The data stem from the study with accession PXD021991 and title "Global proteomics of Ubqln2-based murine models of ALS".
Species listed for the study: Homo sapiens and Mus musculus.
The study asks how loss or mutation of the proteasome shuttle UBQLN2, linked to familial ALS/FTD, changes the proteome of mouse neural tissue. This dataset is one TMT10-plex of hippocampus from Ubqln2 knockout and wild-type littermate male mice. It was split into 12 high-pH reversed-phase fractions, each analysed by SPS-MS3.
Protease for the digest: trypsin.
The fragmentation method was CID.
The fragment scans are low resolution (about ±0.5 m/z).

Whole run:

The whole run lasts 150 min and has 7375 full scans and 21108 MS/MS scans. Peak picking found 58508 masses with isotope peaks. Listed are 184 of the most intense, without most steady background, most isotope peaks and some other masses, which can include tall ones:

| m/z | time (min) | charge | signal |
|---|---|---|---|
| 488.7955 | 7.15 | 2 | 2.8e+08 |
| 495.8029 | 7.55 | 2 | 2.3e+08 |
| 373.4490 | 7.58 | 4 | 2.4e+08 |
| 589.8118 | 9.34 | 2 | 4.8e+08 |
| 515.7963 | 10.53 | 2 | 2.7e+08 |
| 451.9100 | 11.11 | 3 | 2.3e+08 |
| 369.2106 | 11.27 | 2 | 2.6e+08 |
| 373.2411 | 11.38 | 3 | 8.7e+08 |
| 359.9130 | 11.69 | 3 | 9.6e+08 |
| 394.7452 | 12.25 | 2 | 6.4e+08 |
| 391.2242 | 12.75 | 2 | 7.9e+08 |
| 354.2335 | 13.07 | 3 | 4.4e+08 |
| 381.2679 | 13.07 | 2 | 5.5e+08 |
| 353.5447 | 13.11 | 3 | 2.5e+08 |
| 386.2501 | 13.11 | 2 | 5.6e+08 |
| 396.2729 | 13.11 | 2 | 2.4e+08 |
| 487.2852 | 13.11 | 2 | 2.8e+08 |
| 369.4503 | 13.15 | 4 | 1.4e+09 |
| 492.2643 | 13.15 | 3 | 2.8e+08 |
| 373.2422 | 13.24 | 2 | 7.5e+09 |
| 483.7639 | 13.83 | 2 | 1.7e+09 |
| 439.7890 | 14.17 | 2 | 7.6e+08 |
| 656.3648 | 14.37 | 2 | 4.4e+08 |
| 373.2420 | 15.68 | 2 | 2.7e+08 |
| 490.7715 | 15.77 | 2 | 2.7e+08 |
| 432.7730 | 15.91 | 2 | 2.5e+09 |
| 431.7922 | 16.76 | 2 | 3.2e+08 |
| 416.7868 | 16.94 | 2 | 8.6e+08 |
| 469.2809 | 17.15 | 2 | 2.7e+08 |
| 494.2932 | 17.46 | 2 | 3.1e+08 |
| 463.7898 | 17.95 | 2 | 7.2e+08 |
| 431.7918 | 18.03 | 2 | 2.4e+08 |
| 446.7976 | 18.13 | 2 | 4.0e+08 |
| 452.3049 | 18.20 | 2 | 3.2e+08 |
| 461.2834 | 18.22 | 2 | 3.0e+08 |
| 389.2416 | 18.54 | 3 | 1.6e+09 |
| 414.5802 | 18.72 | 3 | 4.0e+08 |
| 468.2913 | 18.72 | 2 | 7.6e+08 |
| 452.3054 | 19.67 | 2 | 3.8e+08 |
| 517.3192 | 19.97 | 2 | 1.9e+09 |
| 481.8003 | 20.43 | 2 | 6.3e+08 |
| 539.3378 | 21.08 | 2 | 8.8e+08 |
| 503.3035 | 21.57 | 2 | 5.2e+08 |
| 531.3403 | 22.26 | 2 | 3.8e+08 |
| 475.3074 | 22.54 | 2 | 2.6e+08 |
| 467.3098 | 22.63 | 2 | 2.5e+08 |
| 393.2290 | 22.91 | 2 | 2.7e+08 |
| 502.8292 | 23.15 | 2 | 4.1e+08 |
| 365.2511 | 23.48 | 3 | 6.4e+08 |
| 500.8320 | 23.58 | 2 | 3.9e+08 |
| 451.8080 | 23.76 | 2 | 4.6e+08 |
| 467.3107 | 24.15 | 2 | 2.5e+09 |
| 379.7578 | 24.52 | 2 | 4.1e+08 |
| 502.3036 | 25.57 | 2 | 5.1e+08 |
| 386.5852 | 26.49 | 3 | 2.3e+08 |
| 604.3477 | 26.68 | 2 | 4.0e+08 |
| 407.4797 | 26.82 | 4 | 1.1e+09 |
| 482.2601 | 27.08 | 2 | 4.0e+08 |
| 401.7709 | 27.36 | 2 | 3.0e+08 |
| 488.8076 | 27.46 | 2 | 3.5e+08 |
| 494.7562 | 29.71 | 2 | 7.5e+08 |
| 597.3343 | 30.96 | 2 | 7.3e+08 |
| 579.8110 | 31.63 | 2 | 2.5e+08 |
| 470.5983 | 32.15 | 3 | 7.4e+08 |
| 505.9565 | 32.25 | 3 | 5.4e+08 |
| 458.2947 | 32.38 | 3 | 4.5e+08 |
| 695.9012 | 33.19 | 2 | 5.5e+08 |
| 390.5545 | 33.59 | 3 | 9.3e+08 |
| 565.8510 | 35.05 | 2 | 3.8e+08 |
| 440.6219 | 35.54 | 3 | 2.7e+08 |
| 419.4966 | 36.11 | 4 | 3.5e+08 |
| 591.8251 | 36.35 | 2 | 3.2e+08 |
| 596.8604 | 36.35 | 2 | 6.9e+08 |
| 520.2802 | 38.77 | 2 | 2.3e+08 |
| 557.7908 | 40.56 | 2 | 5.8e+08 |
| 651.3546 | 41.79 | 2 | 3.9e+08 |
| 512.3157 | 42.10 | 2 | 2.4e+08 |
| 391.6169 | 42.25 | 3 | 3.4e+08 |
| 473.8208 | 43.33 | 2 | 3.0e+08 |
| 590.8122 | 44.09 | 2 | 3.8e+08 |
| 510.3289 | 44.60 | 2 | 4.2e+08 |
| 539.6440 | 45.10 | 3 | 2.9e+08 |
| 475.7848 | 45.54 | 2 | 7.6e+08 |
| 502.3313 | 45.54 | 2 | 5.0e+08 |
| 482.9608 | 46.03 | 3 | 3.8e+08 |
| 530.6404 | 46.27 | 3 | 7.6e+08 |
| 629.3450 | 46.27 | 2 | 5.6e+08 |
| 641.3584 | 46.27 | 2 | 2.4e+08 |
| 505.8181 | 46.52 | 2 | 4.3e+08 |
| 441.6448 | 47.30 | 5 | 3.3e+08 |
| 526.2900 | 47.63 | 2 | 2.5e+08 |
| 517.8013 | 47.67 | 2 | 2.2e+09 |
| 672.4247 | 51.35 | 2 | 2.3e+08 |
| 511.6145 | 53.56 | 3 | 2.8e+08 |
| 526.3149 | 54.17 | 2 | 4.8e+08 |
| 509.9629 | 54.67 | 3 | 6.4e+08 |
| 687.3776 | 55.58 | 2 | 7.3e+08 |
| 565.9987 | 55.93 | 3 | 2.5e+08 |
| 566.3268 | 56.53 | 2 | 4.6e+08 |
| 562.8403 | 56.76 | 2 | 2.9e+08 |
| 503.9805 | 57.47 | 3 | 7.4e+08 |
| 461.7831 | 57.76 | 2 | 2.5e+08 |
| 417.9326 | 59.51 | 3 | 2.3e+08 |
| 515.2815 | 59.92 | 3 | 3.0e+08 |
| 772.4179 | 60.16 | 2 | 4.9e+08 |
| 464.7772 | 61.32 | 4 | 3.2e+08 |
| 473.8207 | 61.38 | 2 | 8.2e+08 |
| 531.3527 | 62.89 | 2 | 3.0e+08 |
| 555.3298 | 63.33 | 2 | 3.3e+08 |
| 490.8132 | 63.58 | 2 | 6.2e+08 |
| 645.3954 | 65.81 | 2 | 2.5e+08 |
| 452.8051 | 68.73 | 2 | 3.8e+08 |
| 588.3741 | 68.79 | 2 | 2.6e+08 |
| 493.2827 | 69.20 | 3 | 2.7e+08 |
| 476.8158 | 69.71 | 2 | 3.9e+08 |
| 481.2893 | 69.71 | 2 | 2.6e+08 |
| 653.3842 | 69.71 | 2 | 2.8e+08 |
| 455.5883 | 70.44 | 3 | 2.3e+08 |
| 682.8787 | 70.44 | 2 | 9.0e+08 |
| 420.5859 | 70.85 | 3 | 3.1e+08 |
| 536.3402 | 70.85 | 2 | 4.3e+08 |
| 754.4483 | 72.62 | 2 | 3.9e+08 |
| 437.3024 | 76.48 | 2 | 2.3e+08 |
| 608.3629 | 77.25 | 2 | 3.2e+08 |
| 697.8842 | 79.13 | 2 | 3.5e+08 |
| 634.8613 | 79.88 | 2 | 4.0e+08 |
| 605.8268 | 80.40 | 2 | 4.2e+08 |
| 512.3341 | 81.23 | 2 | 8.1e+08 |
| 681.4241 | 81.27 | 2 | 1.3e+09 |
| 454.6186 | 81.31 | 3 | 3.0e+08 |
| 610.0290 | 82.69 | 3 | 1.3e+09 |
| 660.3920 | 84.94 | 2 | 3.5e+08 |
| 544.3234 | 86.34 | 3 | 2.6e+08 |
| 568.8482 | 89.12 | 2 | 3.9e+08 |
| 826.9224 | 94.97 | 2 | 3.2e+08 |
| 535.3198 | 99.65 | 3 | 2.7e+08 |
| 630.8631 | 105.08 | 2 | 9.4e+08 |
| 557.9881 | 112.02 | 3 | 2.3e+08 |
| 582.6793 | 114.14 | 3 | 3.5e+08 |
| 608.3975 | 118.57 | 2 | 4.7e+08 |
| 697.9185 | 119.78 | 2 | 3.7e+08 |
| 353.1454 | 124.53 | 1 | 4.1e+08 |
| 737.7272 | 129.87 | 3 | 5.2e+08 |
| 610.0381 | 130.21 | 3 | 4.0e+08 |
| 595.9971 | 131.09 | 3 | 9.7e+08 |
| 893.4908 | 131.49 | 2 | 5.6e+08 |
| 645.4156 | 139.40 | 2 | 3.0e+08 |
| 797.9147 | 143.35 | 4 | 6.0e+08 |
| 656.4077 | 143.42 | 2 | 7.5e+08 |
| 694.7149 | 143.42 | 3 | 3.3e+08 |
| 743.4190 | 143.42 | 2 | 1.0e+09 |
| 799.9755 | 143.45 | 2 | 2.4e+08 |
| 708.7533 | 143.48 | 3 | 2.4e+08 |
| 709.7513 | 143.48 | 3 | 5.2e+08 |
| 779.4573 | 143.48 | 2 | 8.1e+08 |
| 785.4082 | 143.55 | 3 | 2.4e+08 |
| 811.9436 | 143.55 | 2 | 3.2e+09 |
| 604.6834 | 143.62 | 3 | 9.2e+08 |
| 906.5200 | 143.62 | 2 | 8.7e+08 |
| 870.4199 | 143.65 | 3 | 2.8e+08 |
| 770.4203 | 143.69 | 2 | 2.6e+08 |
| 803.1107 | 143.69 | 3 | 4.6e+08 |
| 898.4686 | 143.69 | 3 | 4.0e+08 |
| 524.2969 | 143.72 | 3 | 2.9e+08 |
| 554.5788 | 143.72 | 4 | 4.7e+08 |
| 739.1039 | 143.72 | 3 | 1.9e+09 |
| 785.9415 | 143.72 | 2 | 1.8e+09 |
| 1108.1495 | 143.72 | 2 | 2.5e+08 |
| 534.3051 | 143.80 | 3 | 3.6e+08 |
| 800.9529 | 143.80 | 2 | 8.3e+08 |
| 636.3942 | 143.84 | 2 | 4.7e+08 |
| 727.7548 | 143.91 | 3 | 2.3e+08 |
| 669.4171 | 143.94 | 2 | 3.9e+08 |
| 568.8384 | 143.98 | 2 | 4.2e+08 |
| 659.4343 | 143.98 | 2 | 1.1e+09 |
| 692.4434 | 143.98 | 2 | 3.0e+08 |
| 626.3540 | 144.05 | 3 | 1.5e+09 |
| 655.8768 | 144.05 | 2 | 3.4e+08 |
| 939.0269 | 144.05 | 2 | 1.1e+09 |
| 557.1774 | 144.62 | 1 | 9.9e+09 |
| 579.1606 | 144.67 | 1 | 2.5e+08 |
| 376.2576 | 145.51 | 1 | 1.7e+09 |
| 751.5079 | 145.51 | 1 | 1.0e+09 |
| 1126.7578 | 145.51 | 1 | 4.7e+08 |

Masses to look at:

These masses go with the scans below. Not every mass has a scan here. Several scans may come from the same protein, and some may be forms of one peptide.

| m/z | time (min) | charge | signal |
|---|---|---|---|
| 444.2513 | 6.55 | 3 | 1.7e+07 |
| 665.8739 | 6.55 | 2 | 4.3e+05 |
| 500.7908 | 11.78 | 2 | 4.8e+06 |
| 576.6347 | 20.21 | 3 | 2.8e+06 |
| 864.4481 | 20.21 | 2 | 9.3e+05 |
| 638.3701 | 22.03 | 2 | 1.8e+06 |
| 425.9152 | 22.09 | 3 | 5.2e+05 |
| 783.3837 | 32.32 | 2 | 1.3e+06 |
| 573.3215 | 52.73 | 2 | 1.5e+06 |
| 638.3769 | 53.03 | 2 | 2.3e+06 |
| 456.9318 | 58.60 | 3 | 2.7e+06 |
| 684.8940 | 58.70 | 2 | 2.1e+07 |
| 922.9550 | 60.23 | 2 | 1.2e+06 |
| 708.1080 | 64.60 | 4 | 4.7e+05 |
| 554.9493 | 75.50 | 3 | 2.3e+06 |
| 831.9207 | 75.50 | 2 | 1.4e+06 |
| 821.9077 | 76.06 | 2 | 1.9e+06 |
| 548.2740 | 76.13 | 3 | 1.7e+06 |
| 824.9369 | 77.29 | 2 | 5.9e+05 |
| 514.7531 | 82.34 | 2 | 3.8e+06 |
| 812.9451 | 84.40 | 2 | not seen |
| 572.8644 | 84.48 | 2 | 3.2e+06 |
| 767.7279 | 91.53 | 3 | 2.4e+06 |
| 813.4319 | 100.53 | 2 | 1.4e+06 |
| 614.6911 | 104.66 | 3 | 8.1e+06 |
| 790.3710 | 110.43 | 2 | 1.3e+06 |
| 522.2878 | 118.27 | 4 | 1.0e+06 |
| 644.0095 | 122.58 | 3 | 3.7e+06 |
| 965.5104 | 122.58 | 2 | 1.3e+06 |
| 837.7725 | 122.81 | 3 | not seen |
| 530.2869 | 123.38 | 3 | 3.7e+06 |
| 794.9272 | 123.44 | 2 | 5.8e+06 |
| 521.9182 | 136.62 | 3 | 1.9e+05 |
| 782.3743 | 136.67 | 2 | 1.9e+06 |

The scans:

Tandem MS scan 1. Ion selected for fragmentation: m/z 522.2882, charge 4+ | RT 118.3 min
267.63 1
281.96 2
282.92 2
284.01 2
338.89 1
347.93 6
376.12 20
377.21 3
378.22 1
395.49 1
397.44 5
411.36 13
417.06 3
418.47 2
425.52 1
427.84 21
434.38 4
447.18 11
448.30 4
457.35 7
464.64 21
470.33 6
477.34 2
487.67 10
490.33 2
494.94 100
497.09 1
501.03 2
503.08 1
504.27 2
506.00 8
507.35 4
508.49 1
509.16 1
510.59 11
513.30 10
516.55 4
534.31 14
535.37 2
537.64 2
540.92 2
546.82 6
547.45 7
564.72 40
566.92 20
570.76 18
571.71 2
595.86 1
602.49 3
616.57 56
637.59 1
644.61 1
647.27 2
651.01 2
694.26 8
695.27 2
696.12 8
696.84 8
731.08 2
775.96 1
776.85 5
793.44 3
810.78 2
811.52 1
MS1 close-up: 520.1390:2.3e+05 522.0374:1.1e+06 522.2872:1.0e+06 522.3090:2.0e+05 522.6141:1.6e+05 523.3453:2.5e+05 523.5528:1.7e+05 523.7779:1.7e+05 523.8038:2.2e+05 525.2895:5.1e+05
Fragment assignments: {"376.12": "y1", "447.18": "y2", "534.31": "y3", "694.26": "y4", "427.84": "y5²⁺", "793.44": "b5", "510.59": "b7²⁺", "566.92": "b8²⁺", "616.57": "b9²⁺", "696.84": "b10²⁺", "377.21": "y1 M+1", "448.30": "y2 M+1", "535.37": "y3 M+1", "695.27": "y4 M+1"}
Assignment: (tmt)-AHEILPELVC(cam)C(cam)SAK(tmt) selected as M+1
Probability correct: 0.99

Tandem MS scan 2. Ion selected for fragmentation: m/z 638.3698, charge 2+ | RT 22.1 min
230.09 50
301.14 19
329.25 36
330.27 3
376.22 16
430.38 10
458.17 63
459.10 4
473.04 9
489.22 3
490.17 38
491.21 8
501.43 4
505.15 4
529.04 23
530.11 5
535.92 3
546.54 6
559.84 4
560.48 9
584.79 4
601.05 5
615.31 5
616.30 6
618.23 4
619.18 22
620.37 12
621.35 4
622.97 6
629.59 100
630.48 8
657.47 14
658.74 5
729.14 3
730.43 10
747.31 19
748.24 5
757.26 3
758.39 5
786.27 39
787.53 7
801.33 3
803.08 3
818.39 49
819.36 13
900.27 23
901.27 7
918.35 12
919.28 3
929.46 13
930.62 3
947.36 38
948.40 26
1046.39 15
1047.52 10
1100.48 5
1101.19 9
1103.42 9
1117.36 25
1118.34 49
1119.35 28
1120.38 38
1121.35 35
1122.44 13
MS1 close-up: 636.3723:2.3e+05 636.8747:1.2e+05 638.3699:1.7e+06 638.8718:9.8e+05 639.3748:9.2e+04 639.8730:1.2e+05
Fragment assignments: {"376.22": "y1", "490.17": "y2", "619.18": "y3", "747.31": "y4", "818.39": "y5", "947.36": "y6", "329.25": "b1", "458.17": "b2", "529.04": "b3", "657.47": "b4", "786.27": "b5", "900.27": "b6", "473.04": "y2-NH3", "729.14": "y4-H2O", "801.33": "y5-NH3", "929.46": "y6-H2O", "301.14": "a1", "758.39": "a5", "629.59": "p-H2O²⁺", "459.10": "b2 M+1", "491.21": "y2 M+1", "530.11": "b3 M+1", "620.37": "y3 M+1", "748.24": "y4 M+1", "819.36": "y5 M+1", "901.27": "b6 M+1", "930.62": "y6-H2O M+1", "948.40": "y6 M+1"}
Assignment: (tmt)-VEAQENK(tmt)
Probability correct: 0.99

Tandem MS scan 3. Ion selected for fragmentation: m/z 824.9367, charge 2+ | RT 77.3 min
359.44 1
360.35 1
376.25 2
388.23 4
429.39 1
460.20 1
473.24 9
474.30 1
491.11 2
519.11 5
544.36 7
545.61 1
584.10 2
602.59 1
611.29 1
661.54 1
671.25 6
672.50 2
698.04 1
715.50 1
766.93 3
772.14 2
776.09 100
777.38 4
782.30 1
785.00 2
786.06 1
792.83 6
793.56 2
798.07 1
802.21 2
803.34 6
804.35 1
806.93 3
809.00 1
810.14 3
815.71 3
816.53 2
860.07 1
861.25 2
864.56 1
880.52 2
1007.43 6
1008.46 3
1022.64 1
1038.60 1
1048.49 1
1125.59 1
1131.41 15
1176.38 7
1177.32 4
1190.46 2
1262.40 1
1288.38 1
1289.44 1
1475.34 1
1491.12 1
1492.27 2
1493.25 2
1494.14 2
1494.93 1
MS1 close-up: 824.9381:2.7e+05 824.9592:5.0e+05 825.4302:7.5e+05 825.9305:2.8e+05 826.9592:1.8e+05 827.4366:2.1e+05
Fragment assignments: {"473.24": "y2", "1176.38": "b8", "815.71": "p-H2O²⁺", "474.30": "y2 M+1", "1177.32": "b8 M+1"}
Assignment: (tmt)-MYSSYSVEPK(tmt)
Probability correct: 0.90

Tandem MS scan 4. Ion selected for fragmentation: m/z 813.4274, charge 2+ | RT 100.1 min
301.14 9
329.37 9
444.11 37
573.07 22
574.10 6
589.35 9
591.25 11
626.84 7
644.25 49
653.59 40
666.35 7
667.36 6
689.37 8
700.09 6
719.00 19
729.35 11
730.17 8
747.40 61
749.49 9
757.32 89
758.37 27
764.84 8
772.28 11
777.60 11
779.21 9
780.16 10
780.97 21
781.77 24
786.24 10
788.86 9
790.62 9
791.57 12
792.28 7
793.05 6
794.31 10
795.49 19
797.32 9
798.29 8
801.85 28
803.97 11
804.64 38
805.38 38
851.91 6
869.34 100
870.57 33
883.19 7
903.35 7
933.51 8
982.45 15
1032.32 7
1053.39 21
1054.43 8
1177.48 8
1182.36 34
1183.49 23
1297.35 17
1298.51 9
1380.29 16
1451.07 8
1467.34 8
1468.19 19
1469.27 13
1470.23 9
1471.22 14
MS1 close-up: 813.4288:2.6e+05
Fragment assignments: {"772.28": "y6", "869.34": "y7", "982.45": "y8", "1053.39": "y9", "1182.36": "y10", "1297.35": "y11", "444.11": "b2", "573.07": "b3", "644.25": "b4", "757.32": "b5", "933.51": "b7-H2O", "301.14": "a1", "729.35": "a5", "804.64": "p-H2O²⁺", "805.38": "p-NH3²⁺", "574.10": "b3 M+1", "758.37": "b5 M+1", "1054.43": "y9 M+1", "1183.49": "y10 M+1", "1298.51": "y11 M+1"}
Assignment: (tmt)-VDEALPPNWEAR
Probability correct: 0.99

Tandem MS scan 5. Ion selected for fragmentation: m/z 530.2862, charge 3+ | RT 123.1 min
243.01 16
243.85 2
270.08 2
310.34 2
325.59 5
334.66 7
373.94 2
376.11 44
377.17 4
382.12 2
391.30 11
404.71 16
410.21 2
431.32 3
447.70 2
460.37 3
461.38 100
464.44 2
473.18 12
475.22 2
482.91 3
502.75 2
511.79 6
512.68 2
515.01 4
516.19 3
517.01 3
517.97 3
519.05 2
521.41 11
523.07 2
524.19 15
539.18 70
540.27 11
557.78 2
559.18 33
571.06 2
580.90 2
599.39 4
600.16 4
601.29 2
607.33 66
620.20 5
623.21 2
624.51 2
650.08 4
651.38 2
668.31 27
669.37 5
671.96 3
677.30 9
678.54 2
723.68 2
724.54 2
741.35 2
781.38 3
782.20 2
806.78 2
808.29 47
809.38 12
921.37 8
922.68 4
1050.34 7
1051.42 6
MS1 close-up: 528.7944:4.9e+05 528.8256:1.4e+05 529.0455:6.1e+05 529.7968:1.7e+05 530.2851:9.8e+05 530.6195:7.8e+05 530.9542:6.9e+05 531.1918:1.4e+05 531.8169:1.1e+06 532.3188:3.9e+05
Fragment assignments: {"376.11": "y1", "539.18": "y2", "668.31": "y3", "334.66": "y3²⁺", "781.38": "y4", "391.30": "y4²⁺", "620.20": "b3", "677.30": "b4", "808.29": "b5", "404.71": "b5²⁺", "921.37": "b6", "461.38": "b6²⁺", "1050.34": "b7", "607.33": "b8²⁺", "524.19": "p-H2O³⁺", "377.17": "y1 M+1", "540.27": "y2 M+1", "669.37": "y3 M+1", "782.20": "y4 M+1", "809.38": "b5 M+1"}
Assignment: (tmt)-DFQGMLEYK(tmt)
Probability correct: 0.98

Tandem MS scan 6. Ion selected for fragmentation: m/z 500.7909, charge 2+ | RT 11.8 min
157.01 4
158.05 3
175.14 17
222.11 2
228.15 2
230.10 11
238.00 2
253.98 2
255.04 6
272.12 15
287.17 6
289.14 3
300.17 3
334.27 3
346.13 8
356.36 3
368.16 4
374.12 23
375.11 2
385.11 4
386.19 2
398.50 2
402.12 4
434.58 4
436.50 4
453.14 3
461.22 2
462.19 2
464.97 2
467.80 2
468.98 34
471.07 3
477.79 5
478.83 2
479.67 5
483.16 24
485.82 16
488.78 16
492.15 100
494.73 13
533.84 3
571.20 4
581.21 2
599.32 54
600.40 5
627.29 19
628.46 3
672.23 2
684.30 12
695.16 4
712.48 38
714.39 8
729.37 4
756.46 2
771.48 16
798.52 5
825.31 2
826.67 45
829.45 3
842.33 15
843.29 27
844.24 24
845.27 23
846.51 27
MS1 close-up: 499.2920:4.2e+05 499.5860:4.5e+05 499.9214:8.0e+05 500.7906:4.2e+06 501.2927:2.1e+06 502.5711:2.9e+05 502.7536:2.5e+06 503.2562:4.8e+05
Fragment assignments: {"175.14": "y1", "289.14": "y2", "402.12": "y3", "627.29": "y5", "714.39": "y6", "287.17": "b1", "374.12": "b2", "599.32": "b4", "712.48": "b5", "157.01": "y1-H2O", "272.12": "y2-NH3", "385.11": "y3-NH3", "346.13": "a2", "492.15": "p-H2O²⁺", "375.11": "b2 M+1", "600.40": "b4 M+1", "628.46": "y5 M+1"}
Assignment: (tmt)-GSPQINR
Probability correct: 0.99

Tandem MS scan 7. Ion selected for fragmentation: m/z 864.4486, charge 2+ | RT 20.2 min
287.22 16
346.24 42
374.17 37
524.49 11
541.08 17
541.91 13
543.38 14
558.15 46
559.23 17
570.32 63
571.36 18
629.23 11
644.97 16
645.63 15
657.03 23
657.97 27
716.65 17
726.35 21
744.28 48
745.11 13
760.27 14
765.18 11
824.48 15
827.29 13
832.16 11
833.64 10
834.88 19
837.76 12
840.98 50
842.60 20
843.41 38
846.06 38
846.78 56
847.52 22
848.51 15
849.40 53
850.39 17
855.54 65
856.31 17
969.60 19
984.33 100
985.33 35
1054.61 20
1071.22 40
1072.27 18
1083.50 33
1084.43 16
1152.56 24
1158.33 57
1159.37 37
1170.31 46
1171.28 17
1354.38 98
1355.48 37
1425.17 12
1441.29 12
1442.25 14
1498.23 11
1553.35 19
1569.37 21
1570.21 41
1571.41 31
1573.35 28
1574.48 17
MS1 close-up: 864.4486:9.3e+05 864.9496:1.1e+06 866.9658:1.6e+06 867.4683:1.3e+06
Fragment assignments: {"558.15": "y5", "644.97": "y6", "984.33": "y9", "1071.22": "y10", "1158.33": "y11", "1354.38": "y13", "287.22": "b1", "374.17": "b2", "570.32": "b4", "657.03": "b5", "744.28": "b6", "969.60": "b8", "1083.50": "b9", "1170.31": "b10", "541.08": "y5-NH3", "726.35": "b6-H2O", "1152.56": "b10-H2O", "346.24": "a2", "629.23": "a5 or y12²⁺", "855.54": "p-H2O²⁺", "559.23": "y5 M+1", "571.36": "b4 M+1", "745.11": "b6 M+1", "985.33": "y9 M+1", "1072.27": "y10 M+1", "1084.43": "b9 M+1", "1159.37": "y11 M+1", "1171.28": "b10 M+1", "1355.48": "y13 M+1"}
Assignment: (tmt)-GSPVSSPQNSPGTQR
Probability correct: 0.99

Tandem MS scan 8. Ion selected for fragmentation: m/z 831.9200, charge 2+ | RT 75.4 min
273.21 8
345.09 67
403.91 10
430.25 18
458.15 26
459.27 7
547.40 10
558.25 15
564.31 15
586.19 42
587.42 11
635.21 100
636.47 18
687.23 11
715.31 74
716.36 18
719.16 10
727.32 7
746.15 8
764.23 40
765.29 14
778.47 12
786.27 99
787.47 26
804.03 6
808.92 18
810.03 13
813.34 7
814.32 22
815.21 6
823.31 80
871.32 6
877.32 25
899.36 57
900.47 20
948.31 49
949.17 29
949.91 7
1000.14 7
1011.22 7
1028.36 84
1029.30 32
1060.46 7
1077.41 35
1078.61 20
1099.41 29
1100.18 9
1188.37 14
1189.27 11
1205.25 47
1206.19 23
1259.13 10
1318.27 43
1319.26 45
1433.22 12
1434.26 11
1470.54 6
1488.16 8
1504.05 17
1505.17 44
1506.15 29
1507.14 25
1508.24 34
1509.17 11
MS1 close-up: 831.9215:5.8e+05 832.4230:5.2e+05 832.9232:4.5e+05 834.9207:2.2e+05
Fragment assignments: {"564.31": "y4", "635.21": "y5", "764.23": "y6", "877.32": "y7", "948.31": "y8", "1077.41": "y9", "1205.25": "y10", "345.09": "b1", "458.15": "b2", "586.19": "b3", "715.31": "b4", "786.27": "b5", "899.36": "b6", "1028.36": "b7", "1099.41": "b8", "746.15": "y6-H2O", "1060.46": "y9-NH3", "1188.37": "y10-NH3", "1470.54": "b11-H2O", "558.25": "a3", "687.23": "a4", "871.32": "a6", "430.25": "a2 or y7-H2O²⁺", "459.27": "b2 M+1", "716.36": "b4 M+1", "765.29": "y6 M+1", "900.47": "b6 M+1", "949.17": "y8 M+1", "1029.30": "b7 M+1", "1078.61": "y9 M+1", "1189.27": "y10-NH3 M+1", "1206.19": "y10 M+1"}
Assignment: (tmt)-DIQEALEAC(cam)QTR
Probability correct: 0.99

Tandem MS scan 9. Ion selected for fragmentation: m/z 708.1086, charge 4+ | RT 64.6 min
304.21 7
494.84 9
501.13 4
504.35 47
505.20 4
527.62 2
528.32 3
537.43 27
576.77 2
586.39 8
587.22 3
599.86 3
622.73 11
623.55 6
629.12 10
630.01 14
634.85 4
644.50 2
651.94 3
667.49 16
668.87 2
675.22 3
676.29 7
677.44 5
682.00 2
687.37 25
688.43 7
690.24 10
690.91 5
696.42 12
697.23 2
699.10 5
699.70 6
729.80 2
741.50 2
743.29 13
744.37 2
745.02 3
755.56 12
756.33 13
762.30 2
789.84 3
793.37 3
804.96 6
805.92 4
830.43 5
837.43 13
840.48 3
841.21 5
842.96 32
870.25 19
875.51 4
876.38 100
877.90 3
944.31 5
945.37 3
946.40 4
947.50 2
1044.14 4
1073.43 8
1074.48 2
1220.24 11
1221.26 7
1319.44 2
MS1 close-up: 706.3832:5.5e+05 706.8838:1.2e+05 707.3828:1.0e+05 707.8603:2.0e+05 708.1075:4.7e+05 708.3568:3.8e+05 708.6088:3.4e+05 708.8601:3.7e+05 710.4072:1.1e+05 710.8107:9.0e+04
Fragment assignments: {"304.21": "y2", "743.29": "y6", "830.43": "y7", "944.31": "y8", "793.37": "y13²⁺", "622.73": "b8²⁺", "687.37": "b9²⁺", "504.35": "b10³⁺", "586.39": "b12³⁺", "1044.14": "b15²⁺", "696.42": "b15³⁺", "842.96": "b19³⁺", "537.43": "y9²⁺ or b11³⁺", "667.49": "b2-NH3 or b14³⁺", "744.37": "y6 M+1", "945.37": "y8 M+1"}
Assignment: (tmt)-K(tmt)PSTEGGEEHVFENSPVQDER
Probability correct: 0.99

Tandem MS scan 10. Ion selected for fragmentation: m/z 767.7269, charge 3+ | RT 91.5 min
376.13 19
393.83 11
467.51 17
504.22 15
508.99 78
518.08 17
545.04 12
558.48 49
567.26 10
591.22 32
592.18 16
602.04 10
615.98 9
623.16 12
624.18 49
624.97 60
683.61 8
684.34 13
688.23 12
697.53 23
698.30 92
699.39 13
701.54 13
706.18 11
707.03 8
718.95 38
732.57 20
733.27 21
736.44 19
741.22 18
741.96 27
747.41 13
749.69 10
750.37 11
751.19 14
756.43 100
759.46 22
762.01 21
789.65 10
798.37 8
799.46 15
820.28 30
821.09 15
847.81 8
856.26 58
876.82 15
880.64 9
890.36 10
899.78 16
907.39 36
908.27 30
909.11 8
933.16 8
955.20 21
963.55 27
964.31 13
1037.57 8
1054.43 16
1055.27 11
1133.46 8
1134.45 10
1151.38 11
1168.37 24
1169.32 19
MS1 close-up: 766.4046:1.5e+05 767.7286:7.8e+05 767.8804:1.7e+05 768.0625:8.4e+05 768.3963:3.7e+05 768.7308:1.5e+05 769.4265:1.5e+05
Fragment assignments: {"376.13": "y1", "504.22": "y2", "591.22": "y3", "706.18": "y4", "820.28": "y5", "907.39": "y6", "1054.43": "y7", "1168.37": "y8", "623.16": "b3", "393.83": "b4²⁺", "1133.46": "b7", "567.26": "b7²⁺", "624.18": "b8²⁺", "698.30": "b9²⁺", "741.22": "b10²⁺", "798.37": "b11²⁺", "856.26": "b12²⁺", "688.23": "y4-H2O", "1151.38": "y8-NH3", "890.36": "y6-NH3 or b13-H2O²⁺", "963.55": "b14²⁺ or y14-H2O²⁺", "592.18": "y3 M+1", "821.09": "y5 M+1", "1055.27": "y7 M+1", "1169.32": "y8 M+1"}
Assignment: (tmt)-QQHYFTVNFSNDSQK(tmt)
Probability correct: 0.99

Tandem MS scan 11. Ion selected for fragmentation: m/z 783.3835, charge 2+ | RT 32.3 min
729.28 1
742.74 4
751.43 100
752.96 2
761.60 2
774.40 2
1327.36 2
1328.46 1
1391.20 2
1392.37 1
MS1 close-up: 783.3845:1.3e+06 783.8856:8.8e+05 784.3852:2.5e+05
Fragment assignments: none made
Assignment: (tmt)-M(ox)QQGGSPTPFDR
Probability correct: 0.60
Next best: other (0.40)

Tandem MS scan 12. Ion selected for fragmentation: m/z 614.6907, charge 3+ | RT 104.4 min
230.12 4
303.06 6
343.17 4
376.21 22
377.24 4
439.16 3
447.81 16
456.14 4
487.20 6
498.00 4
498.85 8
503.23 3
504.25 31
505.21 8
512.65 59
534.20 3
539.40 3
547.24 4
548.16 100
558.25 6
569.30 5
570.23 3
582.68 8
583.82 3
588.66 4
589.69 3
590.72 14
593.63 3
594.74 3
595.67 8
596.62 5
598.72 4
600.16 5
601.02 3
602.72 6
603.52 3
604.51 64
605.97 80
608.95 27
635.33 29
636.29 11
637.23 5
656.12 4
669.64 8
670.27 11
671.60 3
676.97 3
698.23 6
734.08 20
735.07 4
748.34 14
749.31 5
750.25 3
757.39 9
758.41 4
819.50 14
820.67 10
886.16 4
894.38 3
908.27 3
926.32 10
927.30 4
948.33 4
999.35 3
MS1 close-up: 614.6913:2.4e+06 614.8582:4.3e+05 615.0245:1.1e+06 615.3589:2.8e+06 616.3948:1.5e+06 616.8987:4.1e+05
Fragment assignments: {"376.21": "y1", "504.25": "y2", "635.33": "y3", "748.34": "y4", "819.50": "y5", "343.17": "b1", "757.39": "b5", "894.38": "b6", "447.81": "b6²⁺", "512.65": "b7²⁺", "548.16": "b8²⁺", "604.51": "b9²⁺", "670.27": "b10²⁺", "734.08": "b11²⁺", "487.20": "y2-NH3", "608.95": "p-H2O³⁺", "377.24": "y1 M+1", "505.21": "y2 M+1", "636.29": "y3 M+1", "749.31": "y4 M+1", "758.41": "b5 M+1"}
Assignment: (tmt)-ILATEHEALMQK(tmt)
Probability correct: 0.99

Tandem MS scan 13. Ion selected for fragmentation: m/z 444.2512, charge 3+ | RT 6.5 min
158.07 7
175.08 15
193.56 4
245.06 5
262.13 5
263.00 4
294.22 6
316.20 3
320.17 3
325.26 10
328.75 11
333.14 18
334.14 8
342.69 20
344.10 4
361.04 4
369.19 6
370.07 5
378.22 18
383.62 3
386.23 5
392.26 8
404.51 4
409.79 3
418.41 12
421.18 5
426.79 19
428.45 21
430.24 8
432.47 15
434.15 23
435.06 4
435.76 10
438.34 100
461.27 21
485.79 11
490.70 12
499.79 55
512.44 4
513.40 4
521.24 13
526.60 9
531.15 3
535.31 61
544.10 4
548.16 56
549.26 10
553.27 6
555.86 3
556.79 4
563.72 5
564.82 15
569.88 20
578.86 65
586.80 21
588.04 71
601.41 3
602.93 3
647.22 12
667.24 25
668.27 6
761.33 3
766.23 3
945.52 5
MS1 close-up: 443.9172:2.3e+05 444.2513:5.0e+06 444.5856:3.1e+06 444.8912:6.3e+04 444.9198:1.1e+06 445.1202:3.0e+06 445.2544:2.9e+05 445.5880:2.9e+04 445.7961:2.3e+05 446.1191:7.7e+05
Fragment assignments: {"175.08": "y1", "262.13": "y2", "333.14": "y3", "461.27": "y4", "548.16": "y5", "647.22": "y6", "761.33": "y7", "945.52": "y9", "386.23": "b1", "193.56": "b1²⁺", "342.69": "b4²⁺", "392.26": "b5²⁺", "435.76": "b6²⁺", "499.79": "b7²⁺", "535.31": "b8²⁺", "578.86": "b9²⁺", "245.06": "y2-NH3", "531.15": "y5-NH3", "553.27": "b3-NH3", "667.24": "b4-NH3", "426.79": "b6-H2O²⁺", "490.70": "b7-H2O²⁺", "569.88": "b9-H2O²⁺", "438.34": "p-H2O³⁺", "549.26": "y5 M+1", "668.27": "b4-NH3 M+1"}
Assignment: (tmt)-RPSNVSQASR
Probability correct: 0.99

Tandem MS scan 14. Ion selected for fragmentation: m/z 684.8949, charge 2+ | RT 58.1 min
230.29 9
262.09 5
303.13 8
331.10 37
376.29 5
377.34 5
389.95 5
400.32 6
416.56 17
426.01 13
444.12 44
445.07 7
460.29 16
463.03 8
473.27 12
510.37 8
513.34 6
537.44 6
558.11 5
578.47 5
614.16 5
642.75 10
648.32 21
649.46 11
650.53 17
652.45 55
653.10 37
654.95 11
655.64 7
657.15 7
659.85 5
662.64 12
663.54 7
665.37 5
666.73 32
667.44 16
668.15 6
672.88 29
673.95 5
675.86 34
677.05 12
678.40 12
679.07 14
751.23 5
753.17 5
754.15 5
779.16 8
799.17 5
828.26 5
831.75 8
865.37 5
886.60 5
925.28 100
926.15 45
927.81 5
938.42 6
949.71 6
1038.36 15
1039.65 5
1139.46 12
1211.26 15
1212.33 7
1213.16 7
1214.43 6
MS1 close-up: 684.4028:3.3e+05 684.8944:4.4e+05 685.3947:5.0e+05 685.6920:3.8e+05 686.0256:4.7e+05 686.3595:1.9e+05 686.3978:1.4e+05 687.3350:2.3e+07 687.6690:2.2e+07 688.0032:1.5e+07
Fragment assignments: {"262.09": "y2", "389.95": "y3", "828.26": "y8", "925.28": "y9", "463.03": "y9²⁺", "1038.36": "y10", "331.10": "b1", "444.12": "b2", "751.23": "b5", "865.37": "b6", "426.01": "b2-H2O", "303.13": "a1", "513.34": "a3", "675.86": "p-H2O²⁺", "445.07": "b2 M+1", "926.15": "y9 M+1"}
Assignment: (tmt)-TLPPLNGGQSR
Probability correct: 0.98

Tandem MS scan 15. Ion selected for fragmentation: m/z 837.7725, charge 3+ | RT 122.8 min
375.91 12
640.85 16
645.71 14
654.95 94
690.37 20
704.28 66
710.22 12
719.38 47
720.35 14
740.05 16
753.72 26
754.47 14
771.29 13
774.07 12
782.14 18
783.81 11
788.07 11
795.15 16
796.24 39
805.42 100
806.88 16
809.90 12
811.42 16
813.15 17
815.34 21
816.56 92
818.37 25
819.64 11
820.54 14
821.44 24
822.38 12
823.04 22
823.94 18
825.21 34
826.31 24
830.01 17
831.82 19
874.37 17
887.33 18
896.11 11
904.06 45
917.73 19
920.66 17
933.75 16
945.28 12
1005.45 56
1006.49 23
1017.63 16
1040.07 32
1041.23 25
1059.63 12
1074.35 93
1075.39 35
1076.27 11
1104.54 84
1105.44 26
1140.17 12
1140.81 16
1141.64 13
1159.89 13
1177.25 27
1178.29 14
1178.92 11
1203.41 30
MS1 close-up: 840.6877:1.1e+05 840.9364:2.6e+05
Fragment assignments: {"704.28": "y7", "805.42": "y8", "1005.45": "y10", "1104.54": "y11", "1203.41": "y12", "719.38": "y14²⁺", "783.81": "y15²⁺", "819.64": "y16²⁺", "874.37": "b6", "945.28": "b7", "1074.35": "b8", "654.95": "b10²⁺", "753.72": "b12²⁺", "1140.81": "b20²⁺", "831.82": "p-H2O³⁺", "1006.49": "y10 M+1", "1075.39": "b8 M+1", "1105.44": "y11 M+1"}
Assignment: (tmt)-MNTINAAEPHVVTVTMNGVAGR
Probability correct: 0.99

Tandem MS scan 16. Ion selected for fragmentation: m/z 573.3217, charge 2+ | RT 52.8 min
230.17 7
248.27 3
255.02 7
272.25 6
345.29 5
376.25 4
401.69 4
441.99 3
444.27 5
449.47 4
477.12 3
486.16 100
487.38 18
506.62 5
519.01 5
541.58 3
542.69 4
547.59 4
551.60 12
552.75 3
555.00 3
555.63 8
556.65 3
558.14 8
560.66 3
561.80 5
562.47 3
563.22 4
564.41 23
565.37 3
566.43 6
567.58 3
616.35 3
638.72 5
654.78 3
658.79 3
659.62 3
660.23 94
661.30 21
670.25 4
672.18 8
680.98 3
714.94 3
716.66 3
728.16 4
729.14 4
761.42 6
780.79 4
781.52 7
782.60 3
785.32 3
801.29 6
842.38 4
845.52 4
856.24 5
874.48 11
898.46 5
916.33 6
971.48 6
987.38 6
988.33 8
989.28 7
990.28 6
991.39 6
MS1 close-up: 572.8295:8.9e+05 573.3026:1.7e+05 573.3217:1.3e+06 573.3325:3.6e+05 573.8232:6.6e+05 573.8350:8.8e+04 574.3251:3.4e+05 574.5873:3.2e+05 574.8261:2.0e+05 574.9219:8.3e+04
Fragment assignments: {"272.25": "y2", "486.16": "y4", "345.29": "b1", "444.27": "b2", "660.23": "b4", "761.42": "b5", "874.48": "b6", "971.48": "b7", "564.41": "p-H2O²⁺", "661.30": "b4 M+1"}
Assignment: (tmt)-DVTDTLPR
Probability correct: 0.90

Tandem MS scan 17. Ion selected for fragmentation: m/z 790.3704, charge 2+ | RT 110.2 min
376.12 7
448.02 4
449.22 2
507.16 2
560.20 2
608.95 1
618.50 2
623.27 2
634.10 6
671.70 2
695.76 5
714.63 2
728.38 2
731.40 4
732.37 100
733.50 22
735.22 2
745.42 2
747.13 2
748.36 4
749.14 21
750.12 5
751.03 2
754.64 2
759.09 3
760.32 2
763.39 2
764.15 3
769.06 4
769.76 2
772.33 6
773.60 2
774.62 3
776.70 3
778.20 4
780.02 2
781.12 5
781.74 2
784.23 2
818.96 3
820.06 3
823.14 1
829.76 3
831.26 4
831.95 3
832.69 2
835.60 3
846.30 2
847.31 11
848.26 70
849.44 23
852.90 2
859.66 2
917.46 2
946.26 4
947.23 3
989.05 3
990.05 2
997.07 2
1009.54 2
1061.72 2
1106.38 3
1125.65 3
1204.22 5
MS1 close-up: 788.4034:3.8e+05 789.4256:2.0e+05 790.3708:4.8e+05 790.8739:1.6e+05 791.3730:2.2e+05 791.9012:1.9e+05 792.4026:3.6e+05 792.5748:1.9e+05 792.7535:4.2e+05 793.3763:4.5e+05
Fragment assignments: {"376.12": "y1", "732.37": "y4", "695.76": "y9²⁺", "448.02": "b3", "634.10": "b4", "749.14": "b5", "848.26": "b6", "1204.22": "b9", "733.50": "y4 M+1", "750.12": "b5 M+1", "849.44": "b6 M+1"}
Assignment: (ac)-M(ox)EEWDVPQMK(tmt)
Probability correct: 0.99

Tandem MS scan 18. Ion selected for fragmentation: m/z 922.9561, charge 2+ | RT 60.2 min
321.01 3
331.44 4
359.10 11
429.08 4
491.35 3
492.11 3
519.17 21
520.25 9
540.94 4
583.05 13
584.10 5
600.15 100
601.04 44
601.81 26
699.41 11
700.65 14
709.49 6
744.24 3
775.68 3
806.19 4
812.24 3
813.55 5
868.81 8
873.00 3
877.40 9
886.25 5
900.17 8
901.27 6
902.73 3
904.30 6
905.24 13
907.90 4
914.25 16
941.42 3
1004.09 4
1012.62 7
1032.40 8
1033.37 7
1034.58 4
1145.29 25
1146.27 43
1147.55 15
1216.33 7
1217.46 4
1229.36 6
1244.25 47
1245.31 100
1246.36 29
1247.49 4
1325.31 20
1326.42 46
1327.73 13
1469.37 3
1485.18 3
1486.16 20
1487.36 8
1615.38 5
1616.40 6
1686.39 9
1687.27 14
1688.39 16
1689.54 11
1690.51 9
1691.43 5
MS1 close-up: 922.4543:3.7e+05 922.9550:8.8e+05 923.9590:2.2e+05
Fragment assignments: {"600.15": "y6", "699.41": "y7", "812.24": "y8", "1325.31": "y13", "359.10": "b1", "519.17": "b2", "904.30": "b6", "1032.40": "b7", "1145.29": "b8", "1244.25": "b9", "429.08": "y4-NH3", "583.05": "y6-NH3", "886.25": "b6-H2O", "914.25": "p-NH3²⁺", "520.25": "b2 M+1", "584.10": "y6-NH3 M+1", "601.04": "y6 M+1", "1033.37": "b7 M+1"}
Assignment: (tmt)-EC(cam)PGC(cam)AQLVPGPSSR selected as M+1
Probability correct: 0.60
Next best: (tmt)-EC(cam)PGC(cam)AQ(deam)LVPGPSSR (0.10); other (0.30)

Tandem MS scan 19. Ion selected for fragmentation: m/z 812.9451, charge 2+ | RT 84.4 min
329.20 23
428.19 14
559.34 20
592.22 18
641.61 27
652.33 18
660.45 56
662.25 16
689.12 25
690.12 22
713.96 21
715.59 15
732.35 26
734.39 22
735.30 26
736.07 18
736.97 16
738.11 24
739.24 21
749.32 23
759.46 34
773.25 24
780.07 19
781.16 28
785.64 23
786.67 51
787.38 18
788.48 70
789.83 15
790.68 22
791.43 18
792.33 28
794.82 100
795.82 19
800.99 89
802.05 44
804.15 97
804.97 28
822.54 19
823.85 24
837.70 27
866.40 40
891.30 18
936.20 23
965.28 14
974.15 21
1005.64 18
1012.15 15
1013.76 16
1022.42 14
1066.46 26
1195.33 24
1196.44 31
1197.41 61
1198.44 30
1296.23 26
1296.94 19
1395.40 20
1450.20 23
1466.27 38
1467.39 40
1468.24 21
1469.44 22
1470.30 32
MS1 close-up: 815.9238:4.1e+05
Fragment assignments: {"735.30": "y5", "866.40": "y6", "965.28": "y7", "1066.46": "y8", "1195.33": "y9", "329.20": "b1", "559.34": "b3", "660.45": "b4", "759.46": "b5", "804.15": "p-H2O²⁺"}
Assignment: (tmt)-VTETVMNGGMK(tmt)
Probability correct: 0.99

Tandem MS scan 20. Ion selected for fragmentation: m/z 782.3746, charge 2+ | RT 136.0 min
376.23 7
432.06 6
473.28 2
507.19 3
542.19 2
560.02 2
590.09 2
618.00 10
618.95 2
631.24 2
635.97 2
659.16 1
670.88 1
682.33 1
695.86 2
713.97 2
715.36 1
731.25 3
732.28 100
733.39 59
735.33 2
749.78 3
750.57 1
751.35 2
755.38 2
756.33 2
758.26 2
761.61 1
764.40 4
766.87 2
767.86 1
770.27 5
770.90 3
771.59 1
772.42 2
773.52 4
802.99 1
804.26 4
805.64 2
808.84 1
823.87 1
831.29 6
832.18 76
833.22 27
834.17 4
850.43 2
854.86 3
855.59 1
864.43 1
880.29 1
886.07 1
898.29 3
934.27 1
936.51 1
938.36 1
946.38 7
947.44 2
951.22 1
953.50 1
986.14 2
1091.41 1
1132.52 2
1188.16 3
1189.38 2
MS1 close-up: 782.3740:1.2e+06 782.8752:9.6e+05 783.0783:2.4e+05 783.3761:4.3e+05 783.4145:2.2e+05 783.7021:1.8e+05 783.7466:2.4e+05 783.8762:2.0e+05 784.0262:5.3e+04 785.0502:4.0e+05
Relative to scan 17, this peptide measures about 15.99 Da lighter. Recurring here: scan 17's y1 and y4. Shifted by that mass: scan 17's b3 to 432.06, b4 to 618.00, b6 to 832.18, b9 to 1188.16.
Fragment assignments: {"376.23": "y1", "507.19": "y2", "732.28": "y4", "831.29": "y5", "946.38": "y6", "1132.52": "y7", "432.06": "b3", "618.00": "b4", "832.18": "b6", "1188.16": "b9", "804.26": "a6", "618.95": "b4 M+1", "733.39": "y4 M+1", "833.22": "b6 M+1", "947.44": "y6 M+1"}
Assignment: (ac)-MEEWDVPQMK(tmt)
Probability correct: 0.99

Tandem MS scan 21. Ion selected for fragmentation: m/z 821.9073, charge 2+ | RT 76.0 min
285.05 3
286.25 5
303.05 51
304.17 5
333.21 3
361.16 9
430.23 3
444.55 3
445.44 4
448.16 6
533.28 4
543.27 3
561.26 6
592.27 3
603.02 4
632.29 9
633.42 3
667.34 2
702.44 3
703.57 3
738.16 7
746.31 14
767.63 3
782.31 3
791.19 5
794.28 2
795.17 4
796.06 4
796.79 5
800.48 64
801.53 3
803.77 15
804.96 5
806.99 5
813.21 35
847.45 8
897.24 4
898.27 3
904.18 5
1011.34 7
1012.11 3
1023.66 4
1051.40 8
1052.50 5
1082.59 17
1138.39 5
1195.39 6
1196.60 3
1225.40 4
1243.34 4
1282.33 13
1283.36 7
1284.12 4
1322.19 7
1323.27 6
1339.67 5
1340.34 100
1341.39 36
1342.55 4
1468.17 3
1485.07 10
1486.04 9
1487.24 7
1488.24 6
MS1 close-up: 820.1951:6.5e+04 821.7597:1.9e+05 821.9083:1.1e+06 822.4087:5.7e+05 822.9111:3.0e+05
Fragment assignments: {"303.05": "y2", "592.27": "y5", "897.24": "y8", "1011.34": "y9", "1082.59": "y10", "1195.39": "y11", "1282.33": "y12", "361.16": "b1", "448.16": "b2", "561.26": "b3", "632.29": "b4", "746.31": "b5", "847.45": "b6", "1051.40": "b8", "1138.39": "b9", "1225.40": "b10", "285.05": "y2-H2O", "430.23": "b2-H2O", "543.27": "b3-H2O", "333.21": "a1", "533.28": "a3", "813.21": "p-H2O²⁺", "633.42": "b4 M+1", "898.27": "y8 M+1", "1052.50": "b8 M+1", "1283.36": "y12 M+1"}
Assignment: (tmt)-MSLANTGFSSDQR
Probability correct: 0.99

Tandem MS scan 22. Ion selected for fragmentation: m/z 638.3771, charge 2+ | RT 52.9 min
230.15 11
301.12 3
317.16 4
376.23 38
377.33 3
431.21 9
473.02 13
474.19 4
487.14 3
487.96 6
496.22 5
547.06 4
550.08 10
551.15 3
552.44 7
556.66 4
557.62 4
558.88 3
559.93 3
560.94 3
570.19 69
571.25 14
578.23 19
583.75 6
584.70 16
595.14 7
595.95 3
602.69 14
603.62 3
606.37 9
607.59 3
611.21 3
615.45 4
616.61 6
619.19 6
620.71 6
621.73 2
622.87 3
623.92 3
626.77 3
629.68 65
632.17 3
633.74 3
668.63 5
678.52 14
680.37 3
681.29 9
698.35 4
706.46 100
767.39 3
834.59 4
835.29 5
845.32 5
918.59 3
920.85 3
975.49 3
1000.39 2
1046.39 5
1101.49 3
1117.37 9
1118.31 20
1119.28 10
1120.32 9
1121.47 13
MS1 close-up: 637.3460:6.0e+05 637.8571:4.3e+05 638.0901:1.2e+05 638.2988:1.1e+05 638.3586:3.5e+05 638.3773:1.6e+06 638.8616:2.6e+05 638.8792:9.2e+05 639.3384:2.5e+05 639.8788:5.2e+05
Fragment assignments: {"376.23": "y1", "473.02": "y2", "570.19": "y3", "698.35": "y4", "845.32": "y5", "317.16": "b1", "431.21": "b2", "578.23": "b3", "706.46": "b4", "681.29": "y4-NH3", "550.08": "a3", "629.68": "p-H2O²⁺", "377.33": "y1 M+1", "474.19": "y2 M+1", "571.25": "y3 M+1"}
Assignment: (tmt)-SNFQPPK(tmt)
Probability correct: 0.99

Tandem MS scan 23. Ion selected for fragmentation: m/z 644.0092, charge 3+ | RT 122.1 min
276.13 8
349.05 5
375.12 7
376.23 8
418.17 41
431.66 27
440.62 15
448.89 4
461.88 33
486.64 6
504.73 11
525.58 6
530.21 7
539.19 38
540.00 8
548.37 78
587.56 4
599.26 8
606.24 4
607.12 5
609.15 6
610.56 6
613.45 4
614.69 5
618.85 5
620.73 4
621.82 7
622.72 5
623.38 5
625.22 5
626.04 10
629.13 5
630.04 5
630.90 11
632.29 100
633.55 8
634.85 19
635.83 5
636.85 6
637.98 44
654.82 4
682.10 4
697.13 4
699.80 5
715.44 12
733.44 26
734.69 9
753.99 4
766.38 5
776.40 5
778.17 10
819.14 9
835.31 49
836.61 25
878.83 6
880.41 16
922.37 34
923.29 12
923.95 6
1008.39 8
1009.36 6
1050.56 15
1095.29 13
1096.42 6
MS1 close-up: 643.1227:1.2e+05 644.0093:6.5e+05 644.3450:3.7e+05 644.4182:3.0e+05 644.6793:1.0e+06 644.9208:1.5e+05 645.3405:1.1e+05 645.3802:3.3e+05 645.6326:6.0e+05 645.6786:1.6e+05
Fragment assignments: {"276.13": "y2", "375.12": "y3", "835.31": "y7", "418.17": "y7²⁺", "922.37": "y8", "461.88": "y8²⁺", "1050.56": "y9", "599.26": "y10²⁺", "632.29": "b4", "733.44": "b5", "880.41": "b6", "1008.39": "b7", "504.73": "b7²⁺", "548.37": "b8²⁺", "778.17": "b12²⁺", "715.44": "b5-H2O", "539.19": "b8-H2O²⁺", "819.14": "b13-H2O²⁺", "637.98": "p-H2O³⁺", "923.29": "y8 M+1", "1009.36": "b7 M+1"}
Assignment: (tmt)-TTLSTFQSPEFSVTR
Probability correct: 0.99

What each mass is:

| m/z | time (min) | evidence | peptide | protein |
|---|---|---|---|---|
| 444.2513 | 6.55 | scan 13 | (tmt)-RPSNVSQASR | Scn2a |
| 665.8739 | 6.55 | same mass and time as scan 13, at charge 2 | (tmt)-RPSNVSQASR | Scn2a |
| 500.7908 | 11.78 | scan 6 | (tmt)-GSPQINR | Tmcc1 |
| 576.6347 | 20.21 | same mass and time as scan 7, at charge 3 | (tmt)-GSPVSSPQNSPGTQR | Hecw2 |
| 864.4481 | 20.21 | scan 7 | (tmt)-GSPVSSPQNSPGTQR | Hecw2 |
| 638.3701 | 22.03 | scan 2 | (tmt)-VEAQENK(tmt) | Ppp1r13b |
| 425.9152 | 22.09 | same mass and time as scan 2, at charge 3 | (tmt)-VEAQENK(tmt) | Ppp1r13b |
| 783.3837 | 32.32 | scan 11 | (tmt)-M(ox)QQGGSPTPFDR (uncertain) | Pfkm, if the peptide is right |
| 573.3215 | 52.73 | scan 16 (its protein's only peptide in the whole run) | (tmt)-DVTDTLPR | Cyb5r4 (rests on one peptide) |
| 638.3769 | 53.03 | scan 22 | (tmt)-SNFQPPK(tmt) | Map4k3 (or a close relative) |
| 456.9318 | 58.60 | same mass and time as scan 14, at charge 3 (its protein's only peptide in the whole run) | (tmt)-TLPPLNGGQSR | Ak5 (rests on one peptide) |
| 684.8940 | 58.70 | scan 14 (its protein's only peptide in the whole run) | (tmt)-TLPPLNGGQSR | Ak5 (rests on one peptide) |
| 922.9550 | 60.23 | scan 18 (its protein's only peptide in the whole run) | (tmt)-EC(cam)PGC(cam)AQLVPGPSSR selected as M+1 (uncertain) | Nsmf, if the peptide is right (rests on one peptide) |
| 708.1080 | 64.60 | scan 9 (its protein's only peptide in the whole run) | (tmt)-K(tmt)PSTEGGEEHVFENSPVQDER | Sash1 (rests on one peptide) |
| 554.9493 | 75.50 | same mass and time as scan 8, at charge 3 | (tmt)-DIQEALEAC(cam)QTR | Tmcc1 |
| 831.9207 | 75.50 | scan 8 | (tmt)-DIQEALEAC(cam)QTR | Tmcc1 |
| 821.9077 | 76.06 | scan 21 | (tmt)-MSLANTGFSSDQR | Rasgrf1 |
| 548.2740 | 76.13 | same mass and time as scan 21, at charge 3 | (tmt)-MSLANTGFSSDQR | Rasgrf1 |
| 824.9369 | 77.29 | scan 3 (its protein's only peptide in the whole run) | (tmt)-MYSSYSVEPK(tmt) | Ndc1 (rests on one peptide) |
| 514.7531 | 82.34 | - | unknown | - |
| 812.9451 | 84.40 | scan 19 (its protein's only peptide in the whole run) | (tmt)-VTETVMNGGMK(tmt) | Ppp6r3 (rests on one peptide) |
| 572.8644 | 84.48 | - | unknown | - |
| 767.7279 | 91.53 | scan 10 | (tmt)-QQHYFTVNFSNDSQK(tmt) | Rasgrf1 |
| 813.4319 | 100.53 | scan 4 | (tmt)-VDEALPPNWEAR | Hecw2 |
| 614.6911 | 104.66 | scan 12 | (tmt)-ILATEHEALMQK(tmt) | Rasgrf1 |
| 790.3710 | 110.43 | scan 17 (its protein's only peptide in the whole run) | (ac)-M(ox)EEWDVPQMK(tmt) | Gng13 (rests on one peptide) |
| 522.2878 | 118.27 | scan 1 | (tmt)-AHEILPELVC(cam)C(cam)SAK(tmt) selected as M+1 | Cct8 |
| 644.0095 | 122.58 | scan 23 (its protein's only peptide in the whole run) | (tmt)-TTLSTFQSPEFSVTR | Snx5 (rests on one peptide) |
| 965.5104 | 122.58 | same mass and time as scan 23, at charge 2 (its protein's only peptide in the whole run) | (tmt)-TTLSTFQSPEFSVTR | Snx5 (rests on one peptide) |
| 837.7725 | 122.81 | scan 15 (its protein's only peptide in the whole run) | (tmt)-MNTINAAEPHVVTVTMNGVAGR | Bmpr2 (rests on one peptide) |
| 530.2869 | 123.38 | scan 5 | (tmt)-DFQGMLEYK(tmt) | Myo5a |
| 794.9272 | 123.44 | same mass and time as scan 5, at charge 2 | (tmt)-DFQGMLEYK(tmt) | Myo5a |
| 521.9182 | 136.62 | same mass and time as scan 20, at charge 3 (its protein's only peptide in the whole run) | (ac)-MEEWDVPQMK(tmt) | Gng13 (rests on one peptide) |
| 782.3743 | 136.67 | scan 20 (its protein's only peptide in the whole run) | (ac)-MEEWDVPQMK(tmt) | Gng13 (rests on one peptide) |

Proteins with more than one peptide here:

- Scans 4 and 7: 2 peptides of E3 ubiquitin-protein ligase HECW2 (Hecw2, Q6I6G8). These scans cover residues 811-822 and 1172-1186 of its 1578 residues.
- Scans 6 and 8: 2 peptides of Transmembrane and coiled-coil domains protein 1 (Tmcc1, Q69ZZ6). These scans cover residues 133-139 and 543-554 of its 649 residues.
- Scans 10, 12 and 21: 3 peptides of Ras-specific guanine nucleotide-releasing factor 1 (Rasgrf1, P27671). These scans cover residues 92-106, 132-143 and 915-927 of its 1262 residues.